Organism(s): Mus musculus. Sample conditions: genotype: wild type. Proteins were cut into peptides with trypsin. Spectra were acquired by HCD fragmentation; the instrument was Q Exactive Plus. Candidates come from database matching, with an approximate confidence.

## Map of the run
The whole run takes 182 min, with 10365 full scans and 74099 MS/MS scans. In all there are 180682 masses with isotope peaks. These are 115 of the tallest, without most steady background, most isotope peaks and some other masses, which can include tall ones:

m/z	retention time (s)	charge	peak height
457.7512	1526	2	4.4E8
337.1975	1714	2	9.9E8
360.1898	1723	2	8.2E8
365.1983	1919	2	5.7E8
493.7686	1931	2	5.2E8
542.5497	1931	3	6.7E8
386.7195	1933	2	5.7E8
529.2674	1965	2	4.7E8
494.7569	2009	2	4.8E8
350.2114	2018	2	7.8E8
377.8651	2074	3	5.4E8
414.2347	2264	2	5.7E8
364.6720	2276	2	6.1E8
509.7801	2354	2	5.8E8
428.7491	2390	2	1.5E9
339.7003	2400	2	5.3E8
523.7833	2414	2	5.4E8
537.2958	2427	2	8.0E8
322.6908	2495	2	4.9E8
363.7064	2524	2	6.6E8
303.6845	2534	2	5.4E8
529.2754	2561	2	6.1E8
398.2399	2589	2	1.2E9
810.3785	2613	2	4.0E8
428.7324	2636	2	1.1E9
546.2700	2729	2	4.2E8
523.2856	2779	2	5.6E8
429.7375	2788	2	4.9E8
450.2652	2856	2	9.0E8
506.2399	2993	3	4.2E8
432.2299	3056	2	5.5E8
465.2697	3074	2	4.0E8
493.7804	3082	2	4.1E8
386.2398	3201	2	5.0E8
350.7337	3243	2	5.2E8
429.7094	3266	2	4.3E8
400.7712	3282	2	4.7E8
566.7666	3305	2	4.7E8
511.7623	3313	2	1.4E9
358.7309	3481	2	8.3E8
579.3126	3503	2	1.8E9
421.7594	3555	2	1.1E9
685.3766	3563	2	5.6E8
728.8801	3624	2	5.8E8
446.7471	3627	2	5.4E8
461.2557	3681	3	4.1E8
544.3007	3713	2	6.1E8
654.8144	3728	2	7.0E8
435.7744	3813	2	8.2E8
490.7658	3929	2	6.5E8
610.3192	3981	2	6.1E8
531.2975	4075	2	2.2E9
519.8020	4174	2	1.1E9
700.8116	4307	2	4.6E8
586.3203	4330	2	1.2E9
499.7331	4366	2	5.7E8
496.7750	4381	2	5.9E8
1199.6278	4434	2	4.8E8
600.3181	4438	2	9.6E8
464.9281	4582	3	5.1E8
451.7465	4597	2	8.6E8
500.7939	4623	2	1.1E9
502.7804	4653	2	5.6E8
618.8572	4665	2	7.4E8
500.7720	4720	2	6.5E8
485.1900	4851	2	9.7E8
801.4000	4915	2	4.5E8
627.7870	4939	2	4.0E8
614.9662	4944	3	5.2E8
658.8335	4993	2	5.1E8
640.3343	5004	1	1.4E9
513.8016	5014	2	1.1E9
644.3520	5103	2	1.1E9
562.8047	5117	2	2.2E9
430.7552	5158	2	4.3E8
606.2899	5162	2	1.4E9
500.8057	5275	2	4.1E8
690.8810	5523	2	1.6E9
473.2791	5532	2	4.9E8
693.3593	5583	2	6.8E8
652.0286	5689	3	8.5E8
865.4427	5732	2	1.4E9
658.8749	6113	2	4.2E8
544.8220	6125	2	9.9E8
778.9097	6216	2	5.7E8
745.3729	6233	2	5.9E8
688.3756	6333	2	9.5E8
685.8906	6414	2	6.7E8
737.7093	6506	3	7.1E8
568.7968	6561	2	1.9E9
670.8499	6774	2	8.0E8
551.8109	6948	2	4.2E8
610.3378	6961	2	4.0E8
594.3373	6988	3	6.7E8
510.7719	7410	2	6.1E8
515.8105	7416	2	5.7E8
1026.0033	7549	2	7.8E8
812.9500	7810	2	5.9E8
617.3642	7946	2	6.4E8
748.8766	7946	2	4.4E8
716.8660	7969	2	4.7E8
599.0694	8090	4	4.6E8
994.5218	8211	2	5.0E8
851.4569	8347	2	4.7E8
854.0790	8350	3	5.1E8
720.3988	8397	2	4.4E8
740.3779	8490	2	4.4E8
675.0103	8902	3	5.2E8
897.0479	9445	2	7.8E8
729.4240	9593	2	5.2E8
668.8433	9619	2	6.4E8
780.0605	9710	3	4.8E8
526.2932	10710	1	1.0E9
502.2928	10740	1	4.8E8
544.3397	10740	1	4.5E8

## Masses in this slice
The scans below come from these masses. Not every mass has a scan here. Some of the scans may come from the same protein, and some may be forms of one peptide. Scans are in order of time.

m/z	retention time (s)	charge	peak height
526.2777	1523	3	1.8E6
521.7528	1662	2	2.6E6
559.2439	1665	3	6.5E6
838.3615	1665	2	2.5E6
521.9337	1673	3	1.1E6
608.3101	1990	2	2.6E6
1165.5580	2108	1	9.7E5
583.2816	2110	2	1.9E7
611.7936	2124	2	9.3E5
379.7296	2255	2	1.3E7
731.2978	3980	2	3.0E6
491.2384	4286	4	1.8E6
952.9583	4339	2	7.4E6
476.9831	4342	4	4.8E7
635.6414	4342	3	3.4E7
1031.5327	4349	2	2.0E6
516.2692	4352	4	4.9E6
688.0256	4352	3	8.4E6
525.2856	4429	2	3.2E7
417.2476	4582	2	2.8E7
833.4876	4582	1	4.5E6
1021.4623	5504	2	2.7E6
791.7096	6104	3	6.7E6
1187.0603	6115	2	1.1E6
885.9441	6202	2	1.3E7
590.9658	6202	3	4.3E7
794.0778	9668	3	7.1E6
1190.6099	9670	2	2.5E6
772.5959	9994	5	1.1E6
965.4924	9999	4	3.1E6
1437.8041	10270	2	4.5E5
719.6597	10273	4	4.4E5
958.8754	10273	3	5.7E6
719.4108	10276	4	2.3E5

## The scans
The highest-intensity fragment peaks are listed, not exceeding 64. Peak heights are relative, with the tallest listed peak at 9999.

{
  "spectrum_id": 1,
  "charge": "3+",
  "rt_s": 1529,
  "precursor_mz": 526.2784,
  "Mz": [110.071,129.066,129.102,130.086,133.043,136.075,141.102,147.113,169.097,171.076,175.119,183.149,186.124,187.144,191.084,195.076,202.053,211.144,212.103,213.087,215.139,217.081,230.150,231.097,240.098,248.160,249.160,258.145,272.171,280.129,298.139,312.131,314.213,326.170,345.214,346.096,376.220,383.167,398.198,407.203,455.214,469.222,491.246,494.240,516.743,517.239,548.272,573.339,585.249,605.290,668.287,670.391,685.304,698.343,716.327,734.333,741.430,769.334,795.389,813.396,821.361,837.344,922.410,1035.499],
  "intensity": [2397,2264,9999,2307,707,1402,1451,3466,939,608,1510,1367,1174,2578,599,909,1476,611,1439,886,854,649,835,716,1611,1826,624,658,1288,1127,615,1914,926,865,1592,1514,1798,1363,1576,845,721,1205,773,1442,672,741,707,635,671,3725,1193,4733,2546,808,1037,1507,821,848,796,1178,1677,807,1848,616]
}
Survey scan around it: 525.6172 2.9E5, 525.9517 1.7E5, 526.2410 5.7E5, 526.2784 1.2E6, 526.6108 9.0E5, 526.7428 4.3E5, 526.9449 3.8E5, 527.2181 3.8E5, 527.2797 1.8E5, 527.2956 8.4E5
Assignment: (+57.02)-KVEKITSEGGDGATK
Estimated probability: 50%
Other candidates: K(+57.02)VEKITSEGGDGATK, 20%; KVEK(+57.02)ITSEGGDGATK, 5%
From: Neurofilament medium polypeptide (Nefm, P08553), if the peptide is right
Peak annotations, assuming the first: 147.113 -> y1, 248.160 -> y2, 376.220 -> y4, 491.246 -> y5, 548.272 -> y6, 605.290 -> y7, 734.333 -> y8, 821.361 -> y9, 922.410 -> y10, 1035.499 -> y11, 186.124 -> b1, 129.102 -> y1-H2O, 130.086 -> y1-NH3, 230.150 -> y2-H2O, 716.327 -> y8-H2O

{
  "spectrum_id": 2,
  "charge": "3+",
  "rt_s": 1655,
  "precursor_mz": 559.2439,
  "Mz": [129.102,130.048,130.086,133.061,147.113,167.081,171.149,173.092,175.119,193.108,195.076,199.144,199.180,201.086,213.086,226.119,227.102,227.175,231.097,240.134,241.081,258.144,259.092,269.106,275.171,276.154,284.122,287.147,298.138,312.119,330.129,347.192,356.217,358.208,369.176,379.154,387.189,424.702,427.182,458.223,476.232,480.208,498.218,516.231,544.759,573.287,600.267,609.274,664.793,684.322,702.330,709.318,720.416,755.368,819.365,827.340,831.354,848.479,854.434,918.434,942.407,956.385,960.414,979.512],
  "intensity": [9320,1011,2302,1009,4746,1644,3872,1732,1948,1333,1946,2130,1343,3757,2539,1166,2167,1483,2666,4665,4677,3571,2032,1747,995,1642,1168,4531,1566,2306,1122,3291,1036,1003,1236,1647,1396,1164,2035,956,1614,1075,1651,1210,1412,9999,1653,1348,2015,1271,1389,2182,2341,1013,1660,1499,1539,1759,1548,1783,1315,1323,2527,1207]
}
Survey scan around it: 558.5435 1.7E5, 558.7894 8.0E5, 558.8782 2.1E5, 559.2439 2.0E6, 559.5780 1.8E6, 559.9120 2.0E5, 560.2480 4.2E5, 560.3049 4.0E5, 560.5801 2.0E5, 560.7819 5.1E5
Assignment: EEAEEKEEEPEAEK
Estimated probability: 99%
From: Neurofilament medium polypeptide (Nefm, P08553)
Peak annotations: 147.113 -> y1, 276.154 -> y2, 347.192 -> y3, 476.232 -> y4, 573.287 -> y5, 287.147 -> y5^2, 702.330 -> y6, 960.414 -> y8, 544.759 -> y9^2, 609.274 -> y10^2, 709.318 -> y12^2, 516.231 -> y13^3, 259.092 -> b2, 330.129 -> b3, 129.102 -> y1-H2O, 130.086 -> y1-NH3, 258.144 -> y2-H2O, 458.223 -> y4-H2O, 684.322 -> y6-H2O, 942.407 -> y8-H2O, 664.793 -> y11-H2O^2, 241.081 -> b2-H2O, 312.119 -> b3-H2O, 827.340 -> b7-H2O, 956.385 -> b8-H2O, 231.097 -> a2, 173.092 -> internal EA-CO, 201.086 -> internal EA, 227.102 -> internal EP, 298.138 -> internal PEA, 369.176 -> internal EEK-H2O, 387.189 -> internal EEK, 427.182 -> internal EPEA

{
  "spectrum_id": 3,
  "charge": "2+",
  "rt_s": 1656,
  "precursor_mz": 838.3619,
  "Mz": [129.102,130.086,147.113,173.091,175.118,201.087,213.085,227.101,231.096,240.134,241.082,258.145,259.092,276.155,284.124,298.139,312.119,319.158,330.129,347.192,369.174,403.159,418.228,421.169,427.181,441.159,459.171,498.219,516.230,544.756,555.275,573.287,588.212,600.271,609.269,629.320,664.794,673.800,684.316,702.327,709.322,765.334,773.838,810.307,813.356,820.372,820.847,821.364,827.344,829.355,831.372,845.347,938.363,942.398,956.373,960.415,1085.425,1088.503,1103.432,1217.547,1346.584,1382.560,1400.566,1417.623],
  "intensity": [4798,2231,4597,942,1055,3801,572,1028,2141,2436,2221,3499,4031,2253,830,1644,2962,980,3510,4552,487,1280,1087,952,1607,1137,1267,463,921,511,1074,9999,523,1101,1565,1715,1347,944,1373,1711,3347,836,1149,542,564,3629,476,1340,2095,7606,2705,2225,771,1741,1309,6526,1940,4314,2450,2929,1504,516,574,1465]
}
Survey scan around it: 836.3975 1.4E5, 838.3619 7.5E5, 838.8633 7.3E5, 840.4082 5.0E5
The same neutral mass as scan 2, at another charge and at about the same time. Recurring here: scan 2's y2, y3, y5, y6, y8, y9^2, y10^2 and y12^2.
Assignment: EEAEEKEEEPEAEK
Estimated probability: 99%
From: Neurofilament medium polypeptide (Nefm, P08553)
Peak annotations: 147.113 -> y1, 276.155 -> y2, 347.192 -> y3, 573.287 -> y5, 702.327 -> y6, 831.372 -> y7, 960.415 -> y8, 1088.503 -> y9, 544.756 -> y9^2, 1217.547 -> y10, 609.269 -> y10^2, 1346.584 -> y11, 673.800 -> y11^2, 1417.623 -> y12, 709.322 -> y12^2, 773.838 -> y13^2, 259.092 -> b2, 330.129 -> b3, 459.171 -> b4, 588.212 -> b5, 845.347 -> b7, 1103.432 -> b9, 1400.566 -> b12, 129.102 -> y1-H2O, 130.086 -> y1-NH3, 258.145 -> y2-H2O, 555.275 -> y5-H2O, 684.316 -> y6-H2O, 813.356 -> y7-H2O, 942.398 -> y8-H2O, 600.271 -> y10-H2O^2, 664.794 -> y11-H2O^2, 765.334 -> y13-NH3^2, 241.082 -> b2-H2O, 312.119 -> b3-H2O, 441.159 -> b4-H2O, 827.344 -> b7-H2O, 956.373 -> b8-H2O, 1085.425 -> b9-H2O, 1382.560 -> b12-H2O, 231.096 -> a2, 829.355 -> precursor-H2O^2, 173.091 -> internal EA-CO, 201.087 -> internal EA, 227.101 -> internal EP, 298.139 -> internal PEA, 427.181 -> internal EPEA, 516.230 -> internal EEKE

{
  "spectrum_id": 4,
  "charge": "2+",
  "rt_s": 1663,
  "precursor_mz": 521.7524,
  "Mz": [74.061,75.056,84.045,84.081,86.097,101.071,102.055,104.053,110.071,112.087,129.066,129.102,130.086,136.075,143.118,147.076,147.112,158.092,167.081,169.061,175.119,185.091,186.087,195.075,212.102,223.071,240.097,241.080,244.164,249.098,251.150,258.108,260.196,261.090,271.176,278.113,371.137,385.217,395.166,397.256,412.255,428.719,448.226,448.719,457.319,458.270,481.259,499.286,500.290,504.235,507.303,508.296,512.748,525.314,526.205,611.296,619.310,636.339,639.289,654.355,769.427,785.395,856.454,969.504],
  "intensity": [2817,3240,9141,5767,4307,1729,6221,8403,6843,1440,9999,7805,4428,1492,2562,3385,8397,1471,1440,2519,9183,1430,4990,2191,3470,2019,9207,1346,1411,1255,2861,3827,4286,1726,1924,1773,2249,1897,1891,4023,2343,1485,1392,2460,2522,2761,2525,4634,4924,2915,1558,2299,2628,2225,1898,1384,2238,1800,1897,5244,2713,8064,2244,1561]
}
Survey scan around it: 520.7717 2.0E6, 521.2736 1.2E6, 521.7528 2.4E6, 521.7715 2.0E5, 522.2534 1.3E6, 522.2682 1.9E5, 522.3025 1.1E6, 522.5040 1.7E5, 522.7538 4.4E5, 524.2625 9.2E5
Assignment: EQMEQHLK
Estimated probability: 99%
From: Medium-chain acyl-CoA ligase ACSF2, mitochondrial (Acsf2, Q8VCW8)
Peak annotations: 147.112 -> y1, 260.196 -> y2, 397.256 -> y3, 525.314 -> y4, 654.355 -> y5, 785.395 -> y6, 258.108 -> b2, 129.102 -> y1-H2O, 130.086 -> y1-NH3, 507.303 -> y4-H2O, 636.339 -> y5-H2O, 448.226 -> y7-H2O^2, 448.719 -> y7-NH3^2, 240.097 -> b2-H2O, 241.080 -> b2-NH3, 371.137 -> b3-H2O, 102.055 -> a1, 512.748 -> precursor-H2O^2, 251.150 -> internal HL, 261.090 -> internal ME, 395.166 -> internal EQH, 526.205 -> internal MEQH, 84.045 -> imm(E-H2O), 84.081 -> imm(K-NH3), 86.097 -> imm(L/I), 101.071 -> imm(Q), 104.053 -> imm(M), 110.071 -> imm(H)

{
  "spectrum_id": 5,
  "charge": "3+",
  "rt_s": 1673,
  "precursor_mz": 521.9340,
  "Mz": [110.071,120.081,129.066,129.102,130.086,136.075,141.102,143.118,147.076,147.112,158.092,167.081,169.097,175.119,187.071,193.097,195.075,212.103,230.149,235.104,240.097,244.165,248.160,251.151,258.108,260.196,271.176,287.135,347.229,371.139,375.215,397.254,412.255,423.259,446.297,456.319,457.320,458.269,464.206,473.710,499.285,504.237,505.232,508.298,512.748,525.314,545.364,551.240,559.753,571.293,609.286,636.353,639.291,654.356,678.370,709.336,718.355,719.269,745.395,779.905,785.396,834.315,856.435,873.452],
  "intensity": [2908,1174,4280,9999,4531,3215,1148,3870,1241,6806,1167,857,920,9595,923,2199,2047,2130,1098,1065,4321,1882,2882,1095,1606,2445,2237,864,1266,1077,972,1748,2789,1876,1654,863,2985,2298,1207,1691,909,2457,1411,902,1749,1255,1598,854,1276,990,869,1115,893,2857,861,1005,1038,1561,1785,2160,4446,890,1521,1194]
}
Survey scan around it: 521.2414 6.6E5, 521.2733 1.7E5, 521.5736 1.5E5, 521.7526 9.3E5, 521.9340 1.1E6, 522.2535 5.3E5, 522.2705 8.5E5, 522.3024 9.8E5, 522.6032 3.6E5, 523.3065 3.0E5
Assignment: KGEDSSDDK(+57.02)VVVTK
Estimated probability: 85%
From: Neurofilament medium polypeptide (Nefm, P08553)
Peak annotations: 147.112 -> y1, 248.160 -> y2, 347.229 -> y3, 446.297 -> y4, 545.364 -> y5, 423.259 -> y7^2, 718.355 -> y13^2, 834.315 -> b8, 559.753 -> b10^2, 609.286 -> b11^2, 709.336 -> b13^2, 129.102 -> y1-H2O, 130.086 -> y1-NH3, 230.149 -> y2-H2O, 169.097 -> b2-NH3, 551.240 -> b10-NH3^2, 499.285 -> internal DK(+57.02)VV

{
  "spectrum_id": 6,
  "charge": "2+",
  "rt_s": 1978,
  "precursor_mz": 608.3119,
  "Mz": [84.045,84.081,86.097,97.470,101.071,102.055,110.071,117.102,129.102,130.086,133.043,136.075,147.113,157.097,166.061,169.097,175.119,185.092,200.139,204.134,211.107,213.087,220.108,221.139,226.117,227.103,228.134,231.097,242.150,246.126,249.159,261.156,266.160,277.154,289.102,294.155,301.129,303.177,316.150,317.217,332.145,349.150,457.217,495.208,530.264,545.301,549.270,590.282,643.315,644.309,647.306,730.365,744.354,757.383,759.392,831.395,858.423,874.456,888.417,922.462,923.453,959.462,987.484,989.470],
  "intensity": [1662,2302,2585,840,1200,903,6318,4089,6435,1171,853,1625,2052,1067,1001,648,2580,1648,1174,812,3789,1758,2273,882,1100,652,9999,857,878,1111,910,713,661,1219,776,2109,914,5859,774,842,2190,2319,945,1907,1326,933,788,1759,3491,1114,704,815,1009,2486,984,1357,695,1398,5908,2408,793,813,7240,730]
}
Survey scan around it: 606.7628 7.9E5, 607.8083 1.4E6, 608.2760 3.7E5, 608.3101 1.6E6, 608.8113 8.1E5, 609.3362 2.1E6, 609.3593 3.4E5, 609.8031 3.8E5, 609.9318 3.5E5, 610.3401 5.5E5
Assignment: VQVGSTPQDQR with an M+1 precursor
Estimated probability: 90%
Peak annotations: 175.119 -> y1, 303.177 -> y2, 643.315 -> y5, 831.395 -> y7, 888.417 -> y8, 987.484 -> y9, 228.134 -> b2, 549.270 -> y10-H2O^2, 211.107 -> b2-NH3, 200.139 -> a2, 84.045 -> imm(Q-NH3), 101.071 -> imm(Q)

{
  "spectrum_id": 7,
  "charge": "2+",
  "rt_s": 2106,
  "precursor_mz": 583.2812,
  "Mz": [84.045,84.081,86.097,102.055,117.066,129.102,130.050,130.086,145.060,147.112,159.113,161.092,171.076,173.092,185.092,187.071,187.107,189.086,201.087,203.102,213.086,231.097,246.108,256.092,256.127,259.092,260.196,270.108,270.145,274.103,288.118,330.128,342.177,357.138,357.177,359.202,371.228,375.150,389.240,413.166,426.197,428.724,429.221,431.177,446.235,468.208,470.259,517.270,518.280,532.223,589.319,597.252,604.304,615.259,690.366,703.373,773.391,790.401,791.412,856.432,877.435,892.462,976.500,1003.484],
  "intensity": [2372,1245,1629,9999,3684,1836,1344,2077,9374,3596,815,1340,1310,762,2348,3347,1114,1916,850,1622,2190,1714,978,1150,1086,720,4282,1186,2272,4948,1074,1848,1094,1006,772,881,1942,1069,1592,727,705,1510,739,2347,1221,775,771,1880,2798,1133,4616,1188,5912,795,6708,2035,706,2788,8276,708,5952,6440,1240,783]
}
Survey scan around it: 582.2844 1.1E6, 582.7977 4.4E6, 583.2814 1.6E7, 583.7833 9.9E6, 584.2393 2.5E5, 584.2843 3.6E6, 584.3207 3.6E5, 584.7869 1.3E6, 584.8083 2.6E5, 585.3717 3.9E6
Assignment: SGETTTAEEIK
Estimated probability: 99%
From: Medium-chain acyl-CoA ligase ACSF2, mitochondrial (Acsf2, Q8VCW8)
Peak annotations: 147.112 -> y1, 260.196 -> y2, 389.240 -> y3, 518.280 -> y4, 589.319 -> y5, 690.366 -> y6, 791.412 -> y7, 892.462 -> y8, 145.060 -> b2, 274.103 -> b3, 375.150 -> b4, 129.102 -> y1-H2O, 130.086 -> y1-NH3, 371.228 -> y3-H2O, 1003.484 -> y9-H2O, 256.092 -> b3-H2O, 357.138 -> b4-H2O, 117.066 -> a2, 246.108 -> a3, 173.092 -> internal TA, 185.092 -> internal TT-H2O, 187.071 -> internal GE, 201.087 -> internal AE, 203.102 -> internal TT, 213.086 -> internal ET-H2O, 231.097 -> internal ET, 259.092 -> internal EE, 270.108 -> internal GET-H2O, 288.118 -> internal GET, 330.128 -> internal AEE, 431.177 -> internal TAEE, 84.045 -> imm(E-H2O), 84.081 -> imm(K-NH3), 86.097 -> imm(L/I), 102.055 -> imm(E)
Apparently also in the isolation window: TSVSSVSASPSR (2+, m/z 582.80): 189.086 -> b2, 359.202 -> y3, 446.235 -> y4, 517.270 -> y5, 604.304 -> y6, 703.373 -> y7, 790.401 -> y8, 877.435 -> y9, 976.500 -> y10

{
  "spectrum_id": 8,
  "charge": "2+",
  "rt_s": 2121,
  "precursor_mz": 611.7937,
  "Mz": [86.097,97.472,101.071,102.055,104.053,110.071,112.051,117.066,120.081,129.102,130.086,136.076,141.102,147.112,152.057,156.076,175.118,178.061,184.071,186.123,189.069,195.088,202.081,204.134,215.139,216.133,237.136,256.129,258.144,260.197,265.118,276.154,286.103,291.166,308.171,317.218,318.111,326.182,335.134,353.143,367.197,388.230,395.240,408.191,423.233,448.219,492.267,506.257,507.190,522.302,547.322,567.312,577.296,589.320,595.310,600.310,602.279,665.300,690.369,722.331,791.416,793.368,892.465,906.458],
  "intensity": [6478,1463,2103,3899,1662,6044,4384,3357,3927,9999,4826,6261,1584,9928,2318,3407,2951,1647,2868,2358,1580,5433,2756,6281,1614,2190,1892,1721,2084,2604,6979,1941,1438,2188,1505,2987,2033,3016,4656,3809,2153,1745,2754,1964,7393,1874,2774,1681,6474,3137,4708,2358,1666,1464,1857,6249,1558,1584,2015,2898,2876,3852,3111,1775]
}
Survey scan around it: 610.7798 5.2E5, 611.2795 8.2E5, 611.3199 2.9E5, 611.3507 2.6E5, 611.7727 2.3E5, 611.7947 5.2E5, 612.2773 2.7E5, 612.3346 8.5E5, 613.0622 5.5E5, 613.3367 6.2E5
Relative to scan 7, the neutral mass is about 57.02 Da heavier. Shared peaks include scan 7's y1, y2, y5, y6, y7 and y8. Moved by the same mass: that scan's b2 to 202.081.
Assignment: (+57.02)-SGETTTAEEIK
Estimated probability: 65%
From: Medium-chain acyl-CoA ligase ACSF2, mitochondrial (Acsf2, Q8VCW8), if the peptide is right
Peak annotations: 147.112 -> y1, 260.197 -> y2, 589.320 -> y5, 690.369 -> y6, 791.416 -> y7, 892.465 -> y8, 202.081 -> b2, 129.102 -> y1-H2O, 130.086 -> y1-NH3, 184.071 -> b2-H2O, 117.066 -> a1, 86.097 -> imm(L/I), 102.055 -> imm(E)

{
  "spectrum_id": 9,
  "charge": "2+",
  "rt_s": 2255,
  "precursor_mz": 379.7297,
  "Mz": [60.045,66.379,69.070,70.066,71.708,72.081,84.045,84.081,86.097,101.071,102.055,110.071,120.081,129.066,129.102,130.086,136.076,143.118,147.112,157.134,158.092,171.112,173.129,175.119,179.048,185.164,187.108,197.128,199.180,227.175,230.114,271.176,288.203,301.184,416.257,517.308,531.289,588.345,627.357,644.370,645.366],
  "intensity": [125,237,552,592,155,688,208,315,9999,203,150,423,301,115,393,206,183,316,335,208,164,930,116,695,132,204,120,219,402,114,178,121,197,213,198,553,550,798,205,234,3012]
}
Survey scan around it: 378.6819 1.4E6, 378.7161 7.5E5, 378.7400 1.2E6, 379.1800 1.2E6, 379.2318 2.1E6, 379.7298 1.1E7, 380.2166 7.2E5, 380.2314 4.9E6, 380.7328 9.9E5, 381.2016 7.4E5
Assignment: IGATQLR
Estimated probability: 99%
From: Brevican core protein (Bcan, Q61361)
Peak annotations: 175.119 -> y1, 288.203 -> y2, 416.257 -> y3, 517.308 -> y4, 588.345 -> y5, 645.366 -> y6, 171.112 -> b2, 158.092 -> y1-NH3, 271.176 -> y2-NH3, 627.357 -> y6-H2O, 143.118 -> a2, 129.066 -> internal GA, 230.114 -> internal TQ, 84.045 -> imm(Q-NH3), 86.097 -> imm(L/I), 101.071 -> imm(Q)

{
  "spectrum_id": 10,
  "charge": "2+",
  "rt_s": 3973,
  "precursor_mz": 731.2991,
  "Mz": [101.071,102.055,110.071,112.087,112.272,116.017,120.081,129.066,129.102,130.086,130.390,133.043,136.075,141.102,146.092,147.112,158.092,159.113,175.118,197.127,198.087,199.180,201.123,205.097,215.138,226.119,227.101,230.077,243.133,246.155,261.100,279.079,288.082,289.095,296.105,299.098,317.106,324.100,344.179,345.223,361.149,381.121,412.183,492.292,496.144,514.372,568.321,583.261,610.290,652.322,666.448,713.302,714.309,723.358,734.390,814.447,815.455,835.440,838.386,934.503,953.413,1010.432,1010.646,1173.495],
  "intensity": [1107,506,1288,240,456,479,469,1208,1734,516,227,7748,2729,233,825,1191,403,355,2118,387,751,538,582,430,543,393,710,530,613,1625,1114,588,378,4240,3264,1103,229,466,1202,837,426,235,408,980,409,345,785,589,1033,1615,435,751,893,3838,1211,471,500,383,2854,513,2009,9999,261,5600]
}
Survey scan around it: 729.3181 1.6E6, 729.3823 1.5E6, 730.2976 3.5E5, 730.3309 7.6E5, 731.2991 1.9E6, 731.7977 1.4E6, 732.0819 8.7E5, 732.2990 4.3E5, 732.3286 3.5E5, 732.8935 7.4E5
Assignment: GAC(+57.02)YGDDAC(+57.02)FVAR
Estimated probability: 99%
From: Protein phosphatase PTC7 homolog (Pptc7, Q6NVE9)
Peak annotations: 175.118 -> y1, 246.155 -> y2, 345.223 -> y3, 492.292 -> y4, 652.322 -> y5, 723.358 -> y6, 838.386 -> y7, 953.413 -> y8, 1010.432 -> y9, 1173.495 -> y10, 129.066 -> b2, 289.095 -> b3, 158.092 -> y1-NH3, 101.071 -> a2, 261.100 -> a3, 288.082 -> internal GDD, 296.105 -> internal C(+57.02)Y-CO, 324.100 -> internal C(+57.02)Y, 381.121 -> internal C(+57.02)YG, 496.144 -> internal C(+57.02)YGD, 112.087 -> imm(R-NH3), 120.081 -> imm(F), 133.043 -> imm(C(cam)), 136.075 -> imm(Y)

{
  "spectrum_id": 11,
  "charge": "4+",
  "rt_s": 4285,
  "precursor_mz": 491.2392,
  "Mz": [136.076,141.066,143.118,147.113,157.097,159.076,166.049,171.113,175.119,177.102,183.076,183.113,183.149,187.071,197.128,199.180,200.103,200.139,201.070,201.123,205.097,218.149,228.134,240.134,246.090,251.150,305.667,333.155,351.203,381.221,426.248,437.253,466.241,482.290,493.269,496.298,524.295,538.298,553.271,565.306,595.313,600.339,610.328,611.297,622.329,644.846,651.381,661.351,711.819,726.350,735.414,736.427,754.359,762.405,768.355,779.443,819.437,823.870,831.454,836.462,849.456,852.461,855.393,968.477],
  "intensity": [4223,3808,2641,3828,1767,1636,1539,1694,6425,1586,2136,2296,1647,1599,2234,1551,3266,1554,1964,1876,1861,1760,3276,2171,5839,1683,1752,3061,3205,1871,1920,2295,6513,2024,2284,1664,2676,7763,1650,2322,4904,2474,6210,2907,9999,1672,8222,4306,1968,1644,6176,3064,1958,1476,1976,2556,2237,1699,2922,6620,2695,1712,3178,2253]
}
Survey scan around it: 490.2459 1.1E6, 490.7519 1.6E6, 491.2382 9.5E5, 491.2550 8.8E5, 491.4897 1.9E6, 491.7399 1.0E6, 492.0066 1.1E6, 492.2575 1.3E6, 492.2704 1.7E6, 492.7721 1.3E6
Assignment: AQVQLDSDHLEEDIH(+57.02)R
Estimated probability: 35%
From: Neurofilament medium polypeptide (Nefm, P08553), if the peptide is right
Peak annotations: 175.119 -> y1, 726.350 -> y5, 855.393 -> y6, 968.477 -> y7, 553.271 -> y8^2, 711.819 -> y11^2, 768.355 -> y12^2, 200.103 -> b2, 823.870 -> y13-NH3^2, 183.076 -> b2-NH3

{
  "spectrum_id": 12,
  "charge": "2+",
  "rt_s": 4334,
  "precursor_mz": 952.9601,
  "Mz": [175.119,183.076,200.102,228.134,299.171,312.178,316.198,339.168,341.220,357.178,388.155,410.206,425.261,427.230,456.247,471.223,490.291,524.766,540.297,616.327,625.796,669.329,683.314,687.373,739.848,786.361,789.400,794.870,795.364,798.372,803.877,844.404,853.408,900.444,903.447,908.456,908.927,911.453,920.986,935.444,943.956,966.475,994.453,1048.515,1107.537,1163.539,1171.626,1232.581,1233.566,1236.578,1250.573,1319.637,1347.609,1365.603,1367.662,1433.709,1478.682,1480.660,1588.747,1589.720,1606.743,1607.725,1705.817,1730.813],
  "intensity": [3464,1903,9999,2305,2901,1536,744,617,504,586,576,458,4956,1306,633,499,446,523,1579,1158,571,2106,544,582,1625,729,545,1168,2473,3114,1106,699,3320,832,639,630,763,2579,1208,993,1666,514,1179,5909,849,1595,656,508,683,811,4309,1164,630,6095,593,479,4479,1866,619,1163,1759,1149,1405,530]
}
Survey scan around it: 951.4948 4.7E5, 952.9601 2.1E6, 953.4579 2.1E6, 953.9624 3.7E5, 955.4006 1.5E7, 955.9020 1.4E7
Assignment: AQVQLDSDHLEEDIHR
Estimated probability: 99%
From: Neurofilament medium polypeptide (Nefm, P08553)
Peak annotations: 175.119 -> y1, 312.178 -> y2, 425.261 -> y3, 669.329 -> y5, 798.372 -> y6, 911.453 -> y7, 1048.515 -> y8, 524.766 -> y8^2, 1163.539 -> y9, 1250.573 -> y10, 625.796 -> y10^2, 1478.682 -> y12, 739.848 -> y12^2, 1606.743 -> y13, 803.877 -> y13^2, 1705.817 -> y14, 853.408 -> y14^2, 200.102 -> b2, 299.171 -> b3, 427.230 -> b4, 994.453 -> b9, 1107.537 -> b10, 1236.578 -> b11, 683.314 -> b12^2, 1480.660 -> b13, 1730.813 -> b15, 1588.747 -> y13-H2O, 1589.720 -> y13-NH3, 794.870 -> y13-H2O^2, 795.364 -> y13-NH3^2, 844.404 -> y14-H2O^2, 908.927 -> y15-NH3^2, 183.076 -> b2-NH3, 410.206 -> b4-NH3, 1347.609 -> b12-H2O, 943.956 -> precursor-H2O^2, 228.134 -> internal QV, 341.220 -> internal VQL, 357.178 -> internal QLD, 456.247 -> internal VQLD

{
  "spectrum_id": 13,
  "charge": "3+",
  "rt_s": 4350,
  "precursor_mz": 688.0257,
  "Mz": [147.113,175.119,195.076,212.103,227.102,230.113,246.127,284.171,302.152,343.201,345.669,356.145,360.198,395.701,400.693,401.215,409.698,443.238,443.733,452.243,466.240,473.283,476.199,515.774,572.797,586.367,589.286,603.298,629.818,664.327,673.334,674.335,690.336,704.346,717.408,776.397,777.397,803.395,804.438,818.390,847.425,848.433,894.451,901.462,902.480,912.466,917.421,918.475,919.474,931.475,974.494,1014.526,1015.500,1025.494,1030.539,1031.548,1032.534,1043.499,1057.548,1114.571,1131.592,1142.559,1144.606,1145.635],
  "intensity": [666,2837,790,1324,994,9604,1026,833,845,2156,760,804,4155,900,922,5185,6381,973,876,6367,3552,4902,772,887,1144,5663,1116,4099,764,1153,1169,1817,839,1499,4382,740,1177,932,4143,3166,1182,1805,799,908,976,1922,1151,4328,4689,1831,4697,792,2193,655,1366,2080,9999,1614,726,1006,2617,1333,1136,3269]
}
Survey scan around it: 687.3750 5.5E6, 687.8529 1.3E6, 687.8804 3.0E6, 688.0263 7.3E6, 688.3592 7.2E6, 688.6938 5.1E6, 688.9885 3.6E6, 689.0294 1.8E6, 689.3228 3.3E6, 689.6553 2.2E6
Assignment: GATLSHHNIVNNSMLIGQR
Estimated probability: 99%
From: Medium-chain acyl-CoA ligase ACSF2, mitochondrial (Acsf2, Q8VCW8)
Peak annotations: 175.119 -> y1, 360.198 -> y3, 473.283 -> y4, 586.367 -> y5, 717.408 -> y6, 804.438 -> y7, 918.475 -> y8, 1032.534 -> y9, 1131.592 -> y10, 230.113 -> b3, 343.201 -> b4, 704.346 -> b7, 818.390 -> b8, 409.698 -> b8^2, 931.475 -> b9, 466.240 -> b9^2, 1030.539 -> b10, 515.774 -> b10^2, 572.797 -> b11^2, 629.818 -> b12^2, 673.334 -> b13^2, 901.462 -> y8-NH3, 1015.500 -> y9-NH3, 1114.571 -> y10-NH3, 212.103 -> b3-H2O, 400.693 -> b8-H2O^2, 664.327 -> b13-H2O^2, 476.199 -> internal SHHN, 919.474 -> y8 M+1

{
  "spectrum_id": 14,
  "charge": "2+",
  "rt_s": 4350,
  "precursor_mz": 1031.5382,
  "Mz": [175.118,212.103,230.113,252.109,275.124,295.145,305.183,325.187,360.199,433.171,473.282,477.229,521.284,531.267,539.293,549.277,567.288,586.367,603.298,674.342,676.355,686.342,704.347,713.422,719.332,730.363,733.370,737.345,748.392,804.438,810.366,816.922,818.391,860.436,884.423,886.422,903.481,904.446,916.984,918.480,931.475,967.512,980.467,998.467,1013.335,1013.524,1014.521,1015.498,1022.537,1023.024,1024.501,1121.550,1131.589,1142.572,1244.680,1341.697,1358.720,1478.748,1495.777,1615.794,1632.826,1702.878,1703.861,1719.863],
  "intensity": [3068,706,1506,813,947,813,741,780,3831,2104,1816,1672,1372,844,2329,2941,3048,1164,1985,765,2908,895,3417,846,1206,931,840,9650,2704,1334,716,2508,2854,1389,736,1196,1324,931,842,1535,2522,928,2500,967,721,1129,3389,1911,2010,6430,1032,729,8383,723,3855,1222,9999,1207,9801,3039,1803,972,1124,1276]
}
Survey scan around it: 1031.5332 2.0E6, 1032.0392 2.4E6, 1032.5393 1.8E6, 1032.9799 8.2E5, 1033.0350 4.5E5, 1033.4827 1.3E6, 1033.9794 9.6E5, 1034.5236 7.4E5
The same neutral mass as scan 13, at another charge and at about the same time. Shared peaks include that scan's b9, y1, y3, y4, y5, y7, y8 and y10.
Assignment: GATLSHHNIVNNSMLIGQR
Estimated probability: 99%
From: Medium-chain acyl-CoA ligase ACSF2, mitochondrial (Acsf2, Q8VCW8)
Peak annotations: 175.118 -> y1, 360.199 -> y3, 473.282 -> y4, 586.367 -> y5, 804.438 -> y7, 918.480 -> y8, 1131.589 -> y10, 1244.680 -> y11, 1358.720 -> y12, 1495.777 -> y13, 748.392 -> y13^2, 1632.826 -> y14, 816.922 -> y14^2, 1719.863 -> y15, 860.436 -> y15^2, 916.984 -> y16^2, 967.512 -> y17^2, 230.113 -> b3, 567.288 -> b6, 704.347 -> b7, 818.391 -> b8, 931.475 -> b9, 1702.878 -> b16, 1014.521 -> y9-H2O, 1015.498 -> y9-NH3, 1341.697 -> y12-NH3, 1478.748 -> y13-NH3, 212.103 -> b3-H2O, 325.187 -> b4-H2O, 549.277 -> b6-H2O, 686.342 -> b7-H2O, 1013.524 -> b10-NH3, 539.293 -> a6, 676.355 -> a7, 903.481 -> a9, 1022.537 -> precursor-H2O^2, 1023.024 -> precursor-NH3^2, 252.109 -> internal HN, 275.124 -> internal HH

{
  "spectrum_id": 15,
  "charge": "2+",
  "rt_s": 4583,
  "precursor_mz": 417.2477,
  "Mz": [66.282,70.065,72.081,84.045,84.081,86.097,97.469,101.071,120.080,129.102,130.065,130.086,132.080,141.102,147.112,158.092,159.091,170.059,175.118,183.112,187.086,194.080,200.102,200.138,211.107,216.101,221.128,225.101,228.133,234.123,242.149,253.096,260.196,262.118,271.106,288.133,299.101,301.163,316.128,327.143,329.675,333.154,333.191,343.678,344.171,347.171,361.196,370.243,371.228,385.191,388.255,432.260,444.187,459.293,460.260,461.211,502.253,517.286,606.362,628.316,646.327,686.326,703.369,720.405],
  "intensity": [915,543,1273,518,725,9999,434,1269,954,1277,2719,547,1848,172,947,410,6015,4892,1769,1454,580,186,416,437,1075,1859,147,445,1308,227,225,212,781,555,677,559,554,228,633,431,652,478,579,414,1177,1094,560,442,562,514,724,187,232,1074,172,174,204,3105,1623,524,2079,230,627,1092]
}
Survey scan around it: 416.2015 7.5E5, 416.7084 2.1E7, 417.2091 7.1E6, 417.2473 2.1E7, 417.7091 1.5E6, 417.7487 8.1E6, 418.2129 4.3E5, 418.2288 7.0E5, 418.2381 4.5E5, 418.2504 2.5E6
Assignment: LNFAQLK
Estimated probability: 99%
From: Medium-chain acyl-CoA ligase ACSF2, mitochondrial (Acsf2, Q8VCW8)
Peak annotations: 147.112 -> y1, 260.196 -> y2, 388.255 -> y3, 459.293 -> y4, 606.362 -> y5, 720.405 -> y6, 228.133 -> b2, 129.102 -> y1-H2O, 130.086 -> y1-NH3, 370.243 -> y3-H2O, 371.228 -> y3-NH3, 211.107 -> b2-NH3, 200.138 -> a2, 333.154 -> internal NFA, 347.171 -> internal FAQ, 461.211 -> internal NFAQ, 84.045 -> imm(Q-NH3), 84.081 -> imm(K-NH3), 86.097 -> imm(L/I), 101.071 -> imm(Q), 120.080 -> imm(F)

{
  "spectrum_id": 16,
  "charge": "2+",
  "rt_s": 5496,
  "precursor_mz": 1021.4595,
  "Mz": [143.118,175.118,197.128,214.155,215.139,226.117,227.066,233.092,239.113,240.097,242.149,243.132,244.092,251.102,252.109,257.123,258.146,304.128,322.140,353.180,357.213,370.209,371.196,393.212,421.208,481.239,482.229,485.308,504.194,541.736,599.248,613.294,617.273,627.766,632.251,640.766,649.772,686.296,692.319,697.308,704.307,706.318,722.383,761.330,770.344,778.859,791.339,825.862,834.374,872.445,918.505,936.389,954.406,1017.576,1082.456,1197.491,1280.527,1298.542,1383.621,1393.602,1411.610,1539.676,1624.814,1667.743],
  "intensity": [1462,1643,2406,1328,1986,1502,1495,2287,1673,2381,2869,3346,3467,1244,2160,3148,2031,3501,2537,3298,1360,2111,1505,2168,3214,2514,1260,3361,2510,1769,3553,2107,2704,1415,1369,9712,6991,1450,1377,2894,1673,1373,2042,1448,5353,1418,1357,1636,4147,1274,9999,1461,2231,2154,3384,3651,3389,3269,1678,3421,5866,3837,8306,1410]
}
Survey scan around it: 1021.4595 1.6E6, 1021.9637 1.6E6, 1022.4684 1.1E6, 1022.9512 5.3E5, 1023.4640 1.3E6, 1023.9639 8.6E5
Assignment: HNHDLSSYQDTIQQLEN
Estimated probability: 99%
From: Neurofilament medium polypeptide (Nefm, P08553)
Peak annotations: 252.109 -> b2, 504.194 -> b4, 617.273 -> b5, 704.307 -> b6, 791.339 -> b7, 954.406 -> b8, 1082.456 -> b9, 541.736 -> b9^2, 1197.491 -> b10, 599.248 -> b10^2, 1298.542 -> b11, 649.772 -> b11^2, 1411.610 -> b12, 706.318 -> b12^2, 1539.676 -> b13, 770.344 -> b13^2, 1667.743 -> b14, 834.374 -> b14^2, 244.092 -> y2-H2O, 613.294 -> y5-H2O, 686.296 -> b6-H2O, 936.389 -> b8-H2O, 1280.527 -> b11-H2O, 640.766 -> b11-H2O^2, 1393.602 -> b12-H2O, 697.308 -> b12-H2O^2, 761.330 -> b13-H2O^2, 825.862 -> b14-NH3^2, 1383.621 -> a12, 197.128 -> internal TI-H2O, 214.155 -> internal IQ-CO, 215.139 -> internal TI, 233.092 -> internal SY-H2O, 242.149 -> internal IQ, 243.132 -> internal LE, 251.102 -> internal SY, 257.123 -> internal QQ, 370.209 -> internal IQQ

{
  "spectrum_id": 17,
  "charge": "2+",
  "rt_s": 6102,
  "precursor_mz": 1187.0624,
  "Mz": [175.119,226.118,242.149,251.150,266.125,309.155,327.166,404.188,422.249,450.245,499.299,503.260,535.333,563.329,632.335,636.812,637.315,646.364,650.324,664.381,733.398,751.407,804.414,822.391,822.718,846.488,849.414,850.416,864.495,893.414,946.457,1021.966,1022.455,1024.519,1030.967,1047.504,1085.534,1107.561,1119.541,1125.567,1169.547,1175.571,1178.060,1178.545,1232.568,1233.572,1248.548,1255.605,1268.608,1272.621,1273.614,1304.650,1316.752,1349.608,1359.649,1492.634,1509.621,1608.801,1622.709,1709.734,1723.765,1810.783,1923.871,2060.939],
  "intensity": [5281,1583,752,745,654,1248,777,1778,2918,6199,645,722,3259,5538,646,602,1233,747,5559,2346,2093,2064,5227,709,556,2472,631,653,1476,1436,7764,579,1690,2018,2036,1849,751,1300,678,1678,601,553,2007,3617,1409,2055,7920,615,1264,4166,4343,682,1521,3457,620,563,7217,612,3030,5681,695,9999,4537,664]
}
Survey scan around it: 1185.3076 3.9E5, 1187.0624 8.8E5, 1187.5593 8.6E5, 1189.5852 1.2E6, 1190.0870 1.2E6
Assignment: ALGAHLTSIC(+57.02)TPEEQDFVNDR
Estimated probability: 99%
From: Brevican core protein (Bcan, Q61361)
Peak annotations: 175.119 -> y1, 404.188 -> y3, 503.260 -> y4, 650.324 -> y5, 893.414 -> y7, 1022.455 -> y8, 1248.548 -> y10, 1349.608 -> y11, 1509.621 -> y12, 1622.709 -> y13, 1709.734 -> y14, 1810.783 -> y15, 1923.871 -> y16, 2060.939 -> y17, 1030.967 -> y17^2, 242.149 -> b3, 450.245 -> b5, 563.329 -> b6, 664.381 -> b7, 751.407 -> b8, 864.495 -> b9, 1024.519 -> b10, 1125.567 -> b11, 1723.765 -> b16, 1021.966 -> y17-H2O^2, 646.364 -> b7-H2O, 733.398 -> b8-H2O, 846.488 -> b9-H2O, 1107.561 -> b11-H2O, 422.249 -> a5, 535.333 -> a6, 1178.060 -> precursor-H2O^2, 1178.545 -> precursor-NH3^2, 251.150 -> internal HL, 266.125 -> internal GAH

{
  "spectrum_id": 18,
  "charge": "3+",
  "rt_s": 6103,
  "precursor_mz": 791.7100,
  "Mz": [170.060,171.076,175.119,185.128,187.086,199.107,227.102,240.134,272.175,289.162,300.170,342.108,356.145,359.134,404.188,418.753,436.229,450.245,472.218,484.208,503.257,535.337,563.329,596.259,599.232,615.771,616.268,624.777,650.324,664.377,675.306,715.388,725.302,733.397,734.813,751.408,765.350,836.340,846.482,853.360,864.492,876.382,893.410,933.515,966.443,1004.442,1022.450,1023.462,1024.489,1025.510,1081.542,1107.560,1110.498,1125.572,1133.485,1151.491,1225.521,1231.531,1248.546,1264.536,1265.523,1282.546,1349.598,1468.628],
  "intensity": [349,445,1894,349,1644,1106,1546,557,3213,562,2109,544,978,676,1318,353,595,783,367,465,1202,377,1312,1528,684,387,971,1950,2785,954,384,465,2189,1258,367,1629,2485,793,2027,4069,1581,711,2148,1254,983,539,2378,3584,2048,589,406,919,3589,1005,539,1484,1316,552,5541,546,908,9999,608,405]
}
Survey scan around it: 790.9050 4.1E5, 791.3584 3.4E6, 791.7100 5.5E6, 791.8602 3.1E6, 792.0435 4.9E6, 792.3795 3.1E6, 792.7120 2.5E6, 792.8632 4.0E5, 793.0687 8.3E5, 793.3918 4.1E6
The same neutral mass as scan 17, in a different charge state and at about the same time. Shared peaks include that scan's y1, y3, y4, y5, y7, y8, y10 and y11.
Assignment: ALGAHLTSIC(+57.02)TPEEQDFVNDR
Estimated probability: 99%
From: Brevican core protein (Bcan, Q61361)
Peak annotations: 175.119 -> y1, 404.188 -> y3, 503.257 -> y4, 650.324 -> y5, 765.350 -> y6, 893.410 -> y7, 1022.450 -> y8, 1151.491 -> y9, 1248.546 -> y10, 624.777 -> y10^2, 1349.598 -> y11, 675.306 -> y11^2, 185.128 -> b2, 450.245 -> b5, 563.329 -> b6, 664.377 -> b7, 751.408 -> b8, 864.492 -> b9, 1125.572 -> b11, 876.382 -> y7-NH3, 1004.442 -> y8-H2O, 1133.485 -> y9-H2O, 1231.531 -> y10-NH3, 615.771 -> y10-H2O^2, 616.268 -> y10-NH3^2, 733.397 -> b8-H2O, 846.482 -> b9-H2O, 1107.560 -> b11-H2O, 535.337 -> a6, 199.107 -> internal TP, 227.102 -> internal PE, 356.145 -> internal PEE, 472.218 -> internal IC(+57.02)TP, 599.232 -> internal PEEQD

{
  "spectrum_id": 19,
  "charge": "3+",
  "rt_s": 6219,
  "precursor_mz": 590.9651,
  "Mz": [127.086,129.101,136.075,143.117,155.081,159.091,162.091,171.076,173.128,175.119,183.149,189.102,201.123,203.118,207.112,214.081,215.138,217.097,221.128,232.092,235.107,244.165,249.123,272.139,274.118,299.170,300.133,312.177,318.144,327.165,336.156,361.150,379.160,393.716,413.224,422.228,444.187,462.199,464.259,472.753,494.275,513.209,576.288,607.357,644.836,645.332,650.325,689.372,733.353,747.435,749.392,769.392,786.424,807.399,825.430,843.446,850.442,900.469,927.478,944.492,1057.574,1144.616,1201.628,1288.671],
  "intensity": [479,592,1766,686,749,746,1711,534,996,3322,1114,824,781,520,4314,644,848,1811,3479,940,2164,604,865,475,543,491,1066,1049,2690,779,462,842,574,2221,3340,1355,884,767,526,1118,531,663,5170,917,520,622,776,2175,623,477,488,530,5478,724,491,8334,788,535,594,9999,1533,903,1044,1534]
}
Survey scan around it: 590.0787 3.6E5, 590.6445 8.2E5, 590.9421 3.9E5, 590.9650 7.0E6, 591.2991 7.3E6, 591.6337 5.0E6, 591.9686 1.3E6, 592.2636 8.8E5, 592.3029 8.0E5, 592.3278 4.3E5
Assignment: FSTFSGSITGPLYTHR
Estimated probability: 99%
From: Neurofilament medium polypeptide (Nefm, P08553)
Peak annotations: 175.119 -> y1, 312.177 -> y2, 413.224 -> y3, 576.288 -> y4, 689.372 -> y5, 786.424 -> y6, 393.716 -> y6^2, 843.446 -> y7, 422.228 -> y7^2, 944.492 -> y8, 472.753 -> y8^2, 1057.574 -> y9, 1144.616 -> y10, 1201.628 -> y11, 1288.671 -> y12, 644.836 -> y12^2, 235.107 -> b2, 336.156 -> b3, 769.392 -> y6-NH3, 825.430 -> y7-H2O, 217.097 -> b2-H2O, 318.144 -> b3-H2O, 127.086 -> internal GP-CO, 155.081 -> internal GP, 173.128 -> internal SI-CO, 201.123 -> internal SI, 214.081 -> internal SGS-H2O, 215.138 -> internal IT, 221.128 -> internal TF-CO, 232.092 -> internal SGS, 249.123 -> internal TF, 379.160 -> internal FSGS, 136.075 -> imm(Y), 645.332 -> y12^2 M+1

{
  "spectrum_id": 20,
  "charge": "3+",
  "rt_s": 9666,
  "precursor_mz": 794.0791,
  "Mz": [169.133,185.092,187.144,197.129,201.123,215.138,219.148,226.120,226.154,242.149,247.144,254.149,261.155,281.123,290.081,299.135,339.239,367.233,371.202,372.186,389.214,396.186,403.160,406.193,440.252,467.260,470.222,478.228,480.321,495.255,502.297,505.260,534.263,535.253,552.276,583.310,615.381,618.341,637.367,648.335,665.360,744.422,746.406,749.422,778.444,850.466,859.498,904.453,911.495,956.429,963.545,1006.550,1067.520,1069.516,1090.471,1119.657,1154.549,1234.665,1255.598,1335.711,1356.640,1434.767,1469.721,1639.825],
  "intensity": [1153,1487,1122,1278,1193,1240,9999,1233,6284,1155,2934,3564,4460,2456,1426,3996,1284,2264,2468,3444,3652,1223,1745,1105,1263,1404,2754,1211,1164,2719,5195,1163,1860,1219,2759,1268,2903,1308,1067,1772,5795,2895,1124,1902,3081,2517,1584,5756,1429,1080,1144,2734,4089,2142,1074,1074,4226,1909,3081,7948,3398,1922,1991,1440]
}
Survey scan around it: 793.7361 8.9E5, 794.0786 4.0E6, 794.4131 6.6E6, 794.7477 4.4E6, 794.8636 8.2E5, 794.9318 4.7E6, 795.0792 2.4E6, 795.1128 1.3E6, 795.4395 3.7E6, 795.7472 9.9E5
Assignment: FVPSNPVGILTTSYC(+57.02)ELLQNK
Estimated probability: 99%
From: Protein phosphatase PTC7 homolog (Pptc7, Q6NVE9)
Peak annotations: 261.155 -> y2, 389.214 -> y3, 502.297 -> y4, 615.381 -> y5, 744.422 -> y6, 904.453 -> y7, 1067.520 -> y8, 534.263 -> y8^2, 1154.549 -> y9, 1255.598 -> y10, 1356.640 -> y11, 1469.721 -> y12, 1639.825 -> y14, 247.144 -> b2, 911.495 -> b9, 371.202 -> y3-H2O, 372.186 -> y3-NH3, 219.148 -> a2, 254.149 -> internal PVG, 281.123 -> internal PSN-H2O, 299.135 -> internal PSN, 367.233 -> internal PVGI, 396.186 -> internal PSNP, 403.160 -> internal C(+57.02)EL, 495.255 -> internal PSNPV, 552.276 -> internal PSNPVG

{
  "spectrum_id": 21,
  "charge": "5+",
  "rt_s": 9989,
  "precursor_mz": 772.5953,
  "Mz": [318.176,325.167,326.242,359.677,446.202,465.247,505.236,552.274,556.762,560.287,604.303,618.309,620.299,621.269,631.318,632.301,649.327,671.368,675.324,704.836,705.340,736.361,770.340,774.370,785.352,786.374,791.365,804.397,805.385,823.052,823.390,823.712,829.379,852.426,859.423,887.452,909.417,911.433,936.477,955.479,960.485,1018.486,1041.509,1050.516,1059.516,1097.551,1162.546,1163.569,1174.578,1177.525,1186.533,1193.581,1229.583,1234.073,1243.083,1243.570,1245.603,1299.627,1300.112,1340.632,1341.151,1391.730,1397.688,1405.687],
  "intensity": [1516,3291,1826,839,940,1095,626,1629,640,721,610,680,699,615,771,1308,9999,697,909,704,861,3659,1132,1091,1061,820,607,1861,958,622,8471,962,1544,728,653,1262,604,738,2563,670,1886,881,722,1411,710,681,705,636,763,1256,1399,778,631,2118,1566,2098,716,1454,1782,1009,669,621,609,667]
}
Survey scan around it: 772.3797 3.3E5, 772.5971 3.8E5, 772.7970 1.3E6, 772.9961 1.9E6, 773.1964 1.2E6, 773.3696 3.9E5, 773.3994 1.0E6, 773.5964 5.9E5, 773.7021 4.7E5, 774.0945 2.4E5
Assignment: LVLPSPLYHC(+57.02)LGSVGGTMVSMMHGATLLLSSPSFNGK
Estimated probability: 90%
From: Medium-chain acyl-CoA ligase ACSF2, mitochondrial (Acsf2, Q8VCW8)
Peak annotations: 318.176 -> y3, 465.247 -> y4, 552.274 -> y5, 649.327 -> y6, 325.167 -> y6^2, 736.361 -> y7, 823.390 -> y8, 936.477 -> y9, 326.242 -> b3, 1405.687 -> b27^2, 631.318 -> y6-H2O, 632.301 -> y6-NH3, 359.677 -> y7-H2O^2, 805.385 -> y8-H2O, 446.202 -> internal PSFN

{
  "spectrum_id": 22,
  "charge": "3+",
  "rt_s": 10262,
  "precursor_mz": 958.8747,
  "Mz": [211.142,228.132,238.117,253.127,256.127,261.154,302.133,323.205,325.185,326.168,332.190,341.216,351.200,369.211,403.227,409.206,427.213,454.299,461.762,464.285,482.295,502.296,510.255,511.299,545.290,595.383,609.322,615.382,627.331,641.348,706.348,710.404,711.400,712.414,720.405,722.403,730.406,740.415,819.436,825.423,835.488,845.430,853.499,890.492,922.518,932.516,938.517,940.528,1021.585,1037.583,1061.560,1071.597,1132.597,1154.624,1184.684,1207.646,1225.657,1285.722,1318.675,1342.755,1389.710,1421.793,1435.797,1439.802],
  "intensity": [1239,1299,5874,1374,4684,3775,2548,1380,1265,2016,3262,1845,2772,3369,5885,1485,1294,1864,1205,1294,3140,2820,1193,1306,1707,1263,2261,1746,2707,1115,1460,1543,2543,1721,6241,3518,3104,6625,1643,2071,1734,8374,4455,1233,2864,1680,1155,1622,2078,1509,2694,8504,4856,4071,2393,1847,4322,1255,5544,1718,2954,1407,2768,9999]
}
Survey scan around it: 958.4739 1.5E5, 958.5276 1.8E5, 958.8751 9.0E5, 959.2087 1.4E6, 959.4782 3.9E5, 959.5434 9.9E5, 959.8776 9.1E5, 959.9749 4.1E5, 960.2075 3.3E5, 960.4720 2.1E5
Assignment: LPDLTTVISVDAPLPGTLLLDDIVAAGGK
Estimated probability: 98%
From: Medium-chain acyl-CoA ligase ACSF2, mitochondrial (Acsf2, Q8VCW8)
Peak annotations: 261.154 -> y3, 332.190 -> y4, 403.227 -> y5, 502.296 -> y6, 615.382 -> y7, 730.406 -> y8, 845.430 -> y9, 1071.597 -> y11, 1184.684 -> y12, 1285.722 -> y13, 1342.755 -> y14, 1439.802 -> y15, 720.405 -> y15^2, 211.142 -> b2, 326.168 -> b3, 641.348 -> b6, 740.415 -> b7, 853.499 -> b8, 940.528 -> b9, 1154.624 -> b11, 1225.657 -> b12, 1435.797 -> b14, 1421.793 -> y15-H2O, 711.400 -> y15-H2O^2, 722.403 -> b7-H2O, 835.488 -> b8-H2O, 922.518 -> b9-H2O, 1021.585 -> b10-H2O, 1207.646 -> b12-H2O, 238.117 -> internal PGT-H2O, 256.127 -> internal PGT, 302.133 -> internal SVD, 369.211 -> internal LPGT, 427.213 -> internal PDLT, 482.295 -> internal PGTLL, 627.331 -> internal PDLTTV

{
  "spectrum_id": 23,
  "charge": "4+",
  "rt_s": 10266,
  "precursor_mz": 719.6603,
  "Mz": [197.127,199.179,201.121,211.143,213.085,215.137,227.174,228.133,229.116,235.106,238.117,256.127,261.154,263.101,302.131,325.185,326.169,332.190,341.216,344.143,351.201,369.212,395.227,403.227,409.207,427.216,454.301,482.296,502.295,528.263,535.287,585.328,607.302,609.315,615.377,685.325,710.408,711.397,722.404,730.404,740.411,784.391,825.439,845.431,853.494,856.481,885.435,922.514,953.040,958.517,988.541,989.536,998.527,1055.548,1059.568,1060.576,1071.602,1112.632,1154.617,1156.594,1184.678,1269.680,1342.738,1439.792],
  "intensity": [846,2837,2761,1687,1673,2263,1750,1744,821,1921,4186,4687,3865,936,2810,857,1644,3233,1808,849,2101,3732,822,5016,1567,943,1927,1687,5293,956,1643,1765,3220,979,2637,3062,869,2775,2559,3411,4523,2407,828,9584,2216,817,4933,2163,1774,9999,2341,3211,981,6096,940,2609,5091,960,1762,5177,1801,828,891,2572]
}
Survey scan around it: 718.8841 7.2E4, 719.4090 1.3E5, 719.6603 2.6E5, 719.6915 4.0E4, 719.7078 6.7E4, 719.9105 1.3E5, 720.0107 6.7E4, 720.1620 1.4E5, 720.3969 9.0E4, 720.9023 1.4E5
Assignment: LPDLTTVISVDAPLPGTLLLDDIVAAGGK with an M+1 precursor
Estimated probability: 99%
From: Medium-chain acyl-CoA ligase ACSF2, mitochondrial (Acsf2, Q8VCW8)
Peak annotations: 261.154 -> y3, 332.190 -> y4, 403.227 -> y5, 502.295 -> y6, 615.377 -> y7, 730.404 -> y8, 845.431 -> y9, 958.517 -> y10, 1071.602 -> y11, 1184.678 -> y12, 1342.738 -> y14, 1439.792 -> y15, 211.143 -> b2, 326.169 -> b3, 740.411 -> b7, 853.494 -> b8, 1154.617 -> b11, 711.397 -> y15-H2O^2, 1059.568 -> y22-NH3^2, 722.404 -> b7-H2O, 922.514 -> b9-H2O, 197.127 -> internal LT-H2O, 199.179 -> internal LL-CO, 201.121 -> internal TV, 213.085 -> internal PD, 215.137 -> internal LT, 227.174 -> internal LL, 229.116 -> internal DL, 238.117 -> internal PGT-H2O, 256.127 -> internal PGT, 302.131 -> internal SVD, 344.143 -> internal LDD, 369.212 -> internal LPGT, 427.216 -> internal PDLT, 482.296 -> internal PGTLL, 528.263 -> internal PDLTT

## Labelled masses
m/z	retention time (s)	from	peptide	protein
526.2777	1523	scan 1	(+57.02)-KVEKITSEGGDGATK (uncertain)	Nefm, if the peptide is right
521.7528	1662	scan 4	EQMEQHLK	Acsf2
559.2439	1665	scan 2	EEAEEKEEEPEAEK	Nefm
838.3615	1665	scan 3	EEAEEKEEEPEAEK	Nefm
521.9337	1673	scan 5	KGEDSSDDK(+57.02)VVVTK	Nefm
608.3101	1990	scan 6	VQVGSTPQDQR with an M+1 precursor	-
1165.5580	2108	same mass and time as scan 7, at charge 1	SGETTTAEEIK	Acsf2
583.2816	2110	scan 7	SGETTTAEEIK	Acsf2
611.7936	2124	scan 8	(+57.02)-SGETTTAEEIK (uncertain)	Acsf2, if the peptide is right
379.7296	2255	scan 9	IGATQLR	Bcan
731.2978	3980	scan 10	GAC(+57.02)YGDDAC(+57.02)FVAR	Pptc7
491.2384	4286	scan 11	AQVQLDSDHLEEDIH(+57.02)R (only a guess)	Nefm, if the peptide is right
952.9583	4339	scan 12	AQVQLDSDHLEEDIHR	Nefm
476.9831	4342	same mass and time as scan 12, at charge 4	AQVQLDSDHLEEDIHR	Nefm
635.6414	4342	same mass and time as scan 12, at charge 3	AQVQLDSDHLEEDIHR	Nefm
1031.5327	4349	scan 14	GATLSHHNIVNNSMLIGQR	Acsf2
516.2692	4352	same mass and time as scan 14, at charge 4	GATLSHHNIVNNSMLIGQR	Acsf2
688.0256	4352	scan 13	GATLSHHNIVNNSMLIGQR	Acsf2
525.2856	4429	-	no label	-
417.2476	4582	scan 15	LNFAQLK	Acsf2
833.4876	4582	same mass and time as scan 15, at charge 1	LNFAQLK	Acsf2
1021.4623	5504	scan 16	HNHDLSSYQDTIQQLEN	Nefm
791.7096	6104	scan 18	ALGAHLTSIC(+57.02)TPEEQDFVNDR	Bcan
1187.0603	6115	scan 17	ALGAHLTSIC(+57.02)TPEEQDFVNDR	Bcan
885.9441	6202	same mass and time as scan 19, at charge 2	FSTFSGSITGPLYTHR	Nefm
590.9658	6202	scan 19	FSTFSGSITGPLYTHR	Nefm
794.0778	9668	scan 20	FVPSNPVGILTTSYC(+57.02)ELLQNK	Pptc7
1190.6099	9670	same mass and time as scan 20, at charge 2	FVPSNPVGILTTSYC(+57.02)ELLQNK	Pptc7
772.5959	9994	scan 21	LVLPSPLYHC(+57.02)LGSVGGTMVSMMHGATLLLSSPSFNGK	Acsf2
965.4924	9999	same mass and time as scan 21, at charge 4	LVLPSPLYHC(+57.02)LGSVGGTMVSMMHGATLLLSSPSFNGK	Acsf2
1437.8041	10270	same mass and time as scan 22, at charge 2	LPDLTTVISVDAPLPGTLLLDDIVAAGGK	Acsf2
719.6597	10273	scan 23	LPDLTTVISVDAPLPGTLLLDDIVAAGGK with an M+1 precursor	Acsf2
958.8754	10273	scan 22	LPDLTTVISVDAPLPGTLLLDDIVAAGGK	Acsf2
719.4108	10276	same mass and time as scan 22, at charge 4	LPDLTTVISVDAPLPGTLLLDDIVAAGGK	Acsf2

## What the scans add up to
- Scans 2, 3, 5, 12, 16 and 19: 5 peptides of Neurofilament medium polypeptide (Nefm, P08553). These scans cover residues 167-182, 350-366, 410-425, 488-501 and 775-788 of its 848 residues. Scans 1 and 11 may belong here too.
- Scans 4, 7, 13, 14, 15, 21, 22 and 23: 6 peptides of Medium-chain acyl-CoA ligase ACSF2, mitochondrial (Acsf2, Q8VCW8). These scans cover residues 100-106, 210-238, 272-290, 303-339, 560-570 and 607-614 of its 615 residues. Scan 8 may belong here too.
- Scans 9, 17 and 18: 2 peptides of Brevican core protein (Bcan, Q61361). These scans cover residues 39-45 and 694-714 of its 883 residues.
- Scans 10 and 20: 2 peptides of Protein phosphatase PTC7 homolog (Pptc7, Q6NVE9). These scans cover residues 61-73 and 116-136 of its 310 residues.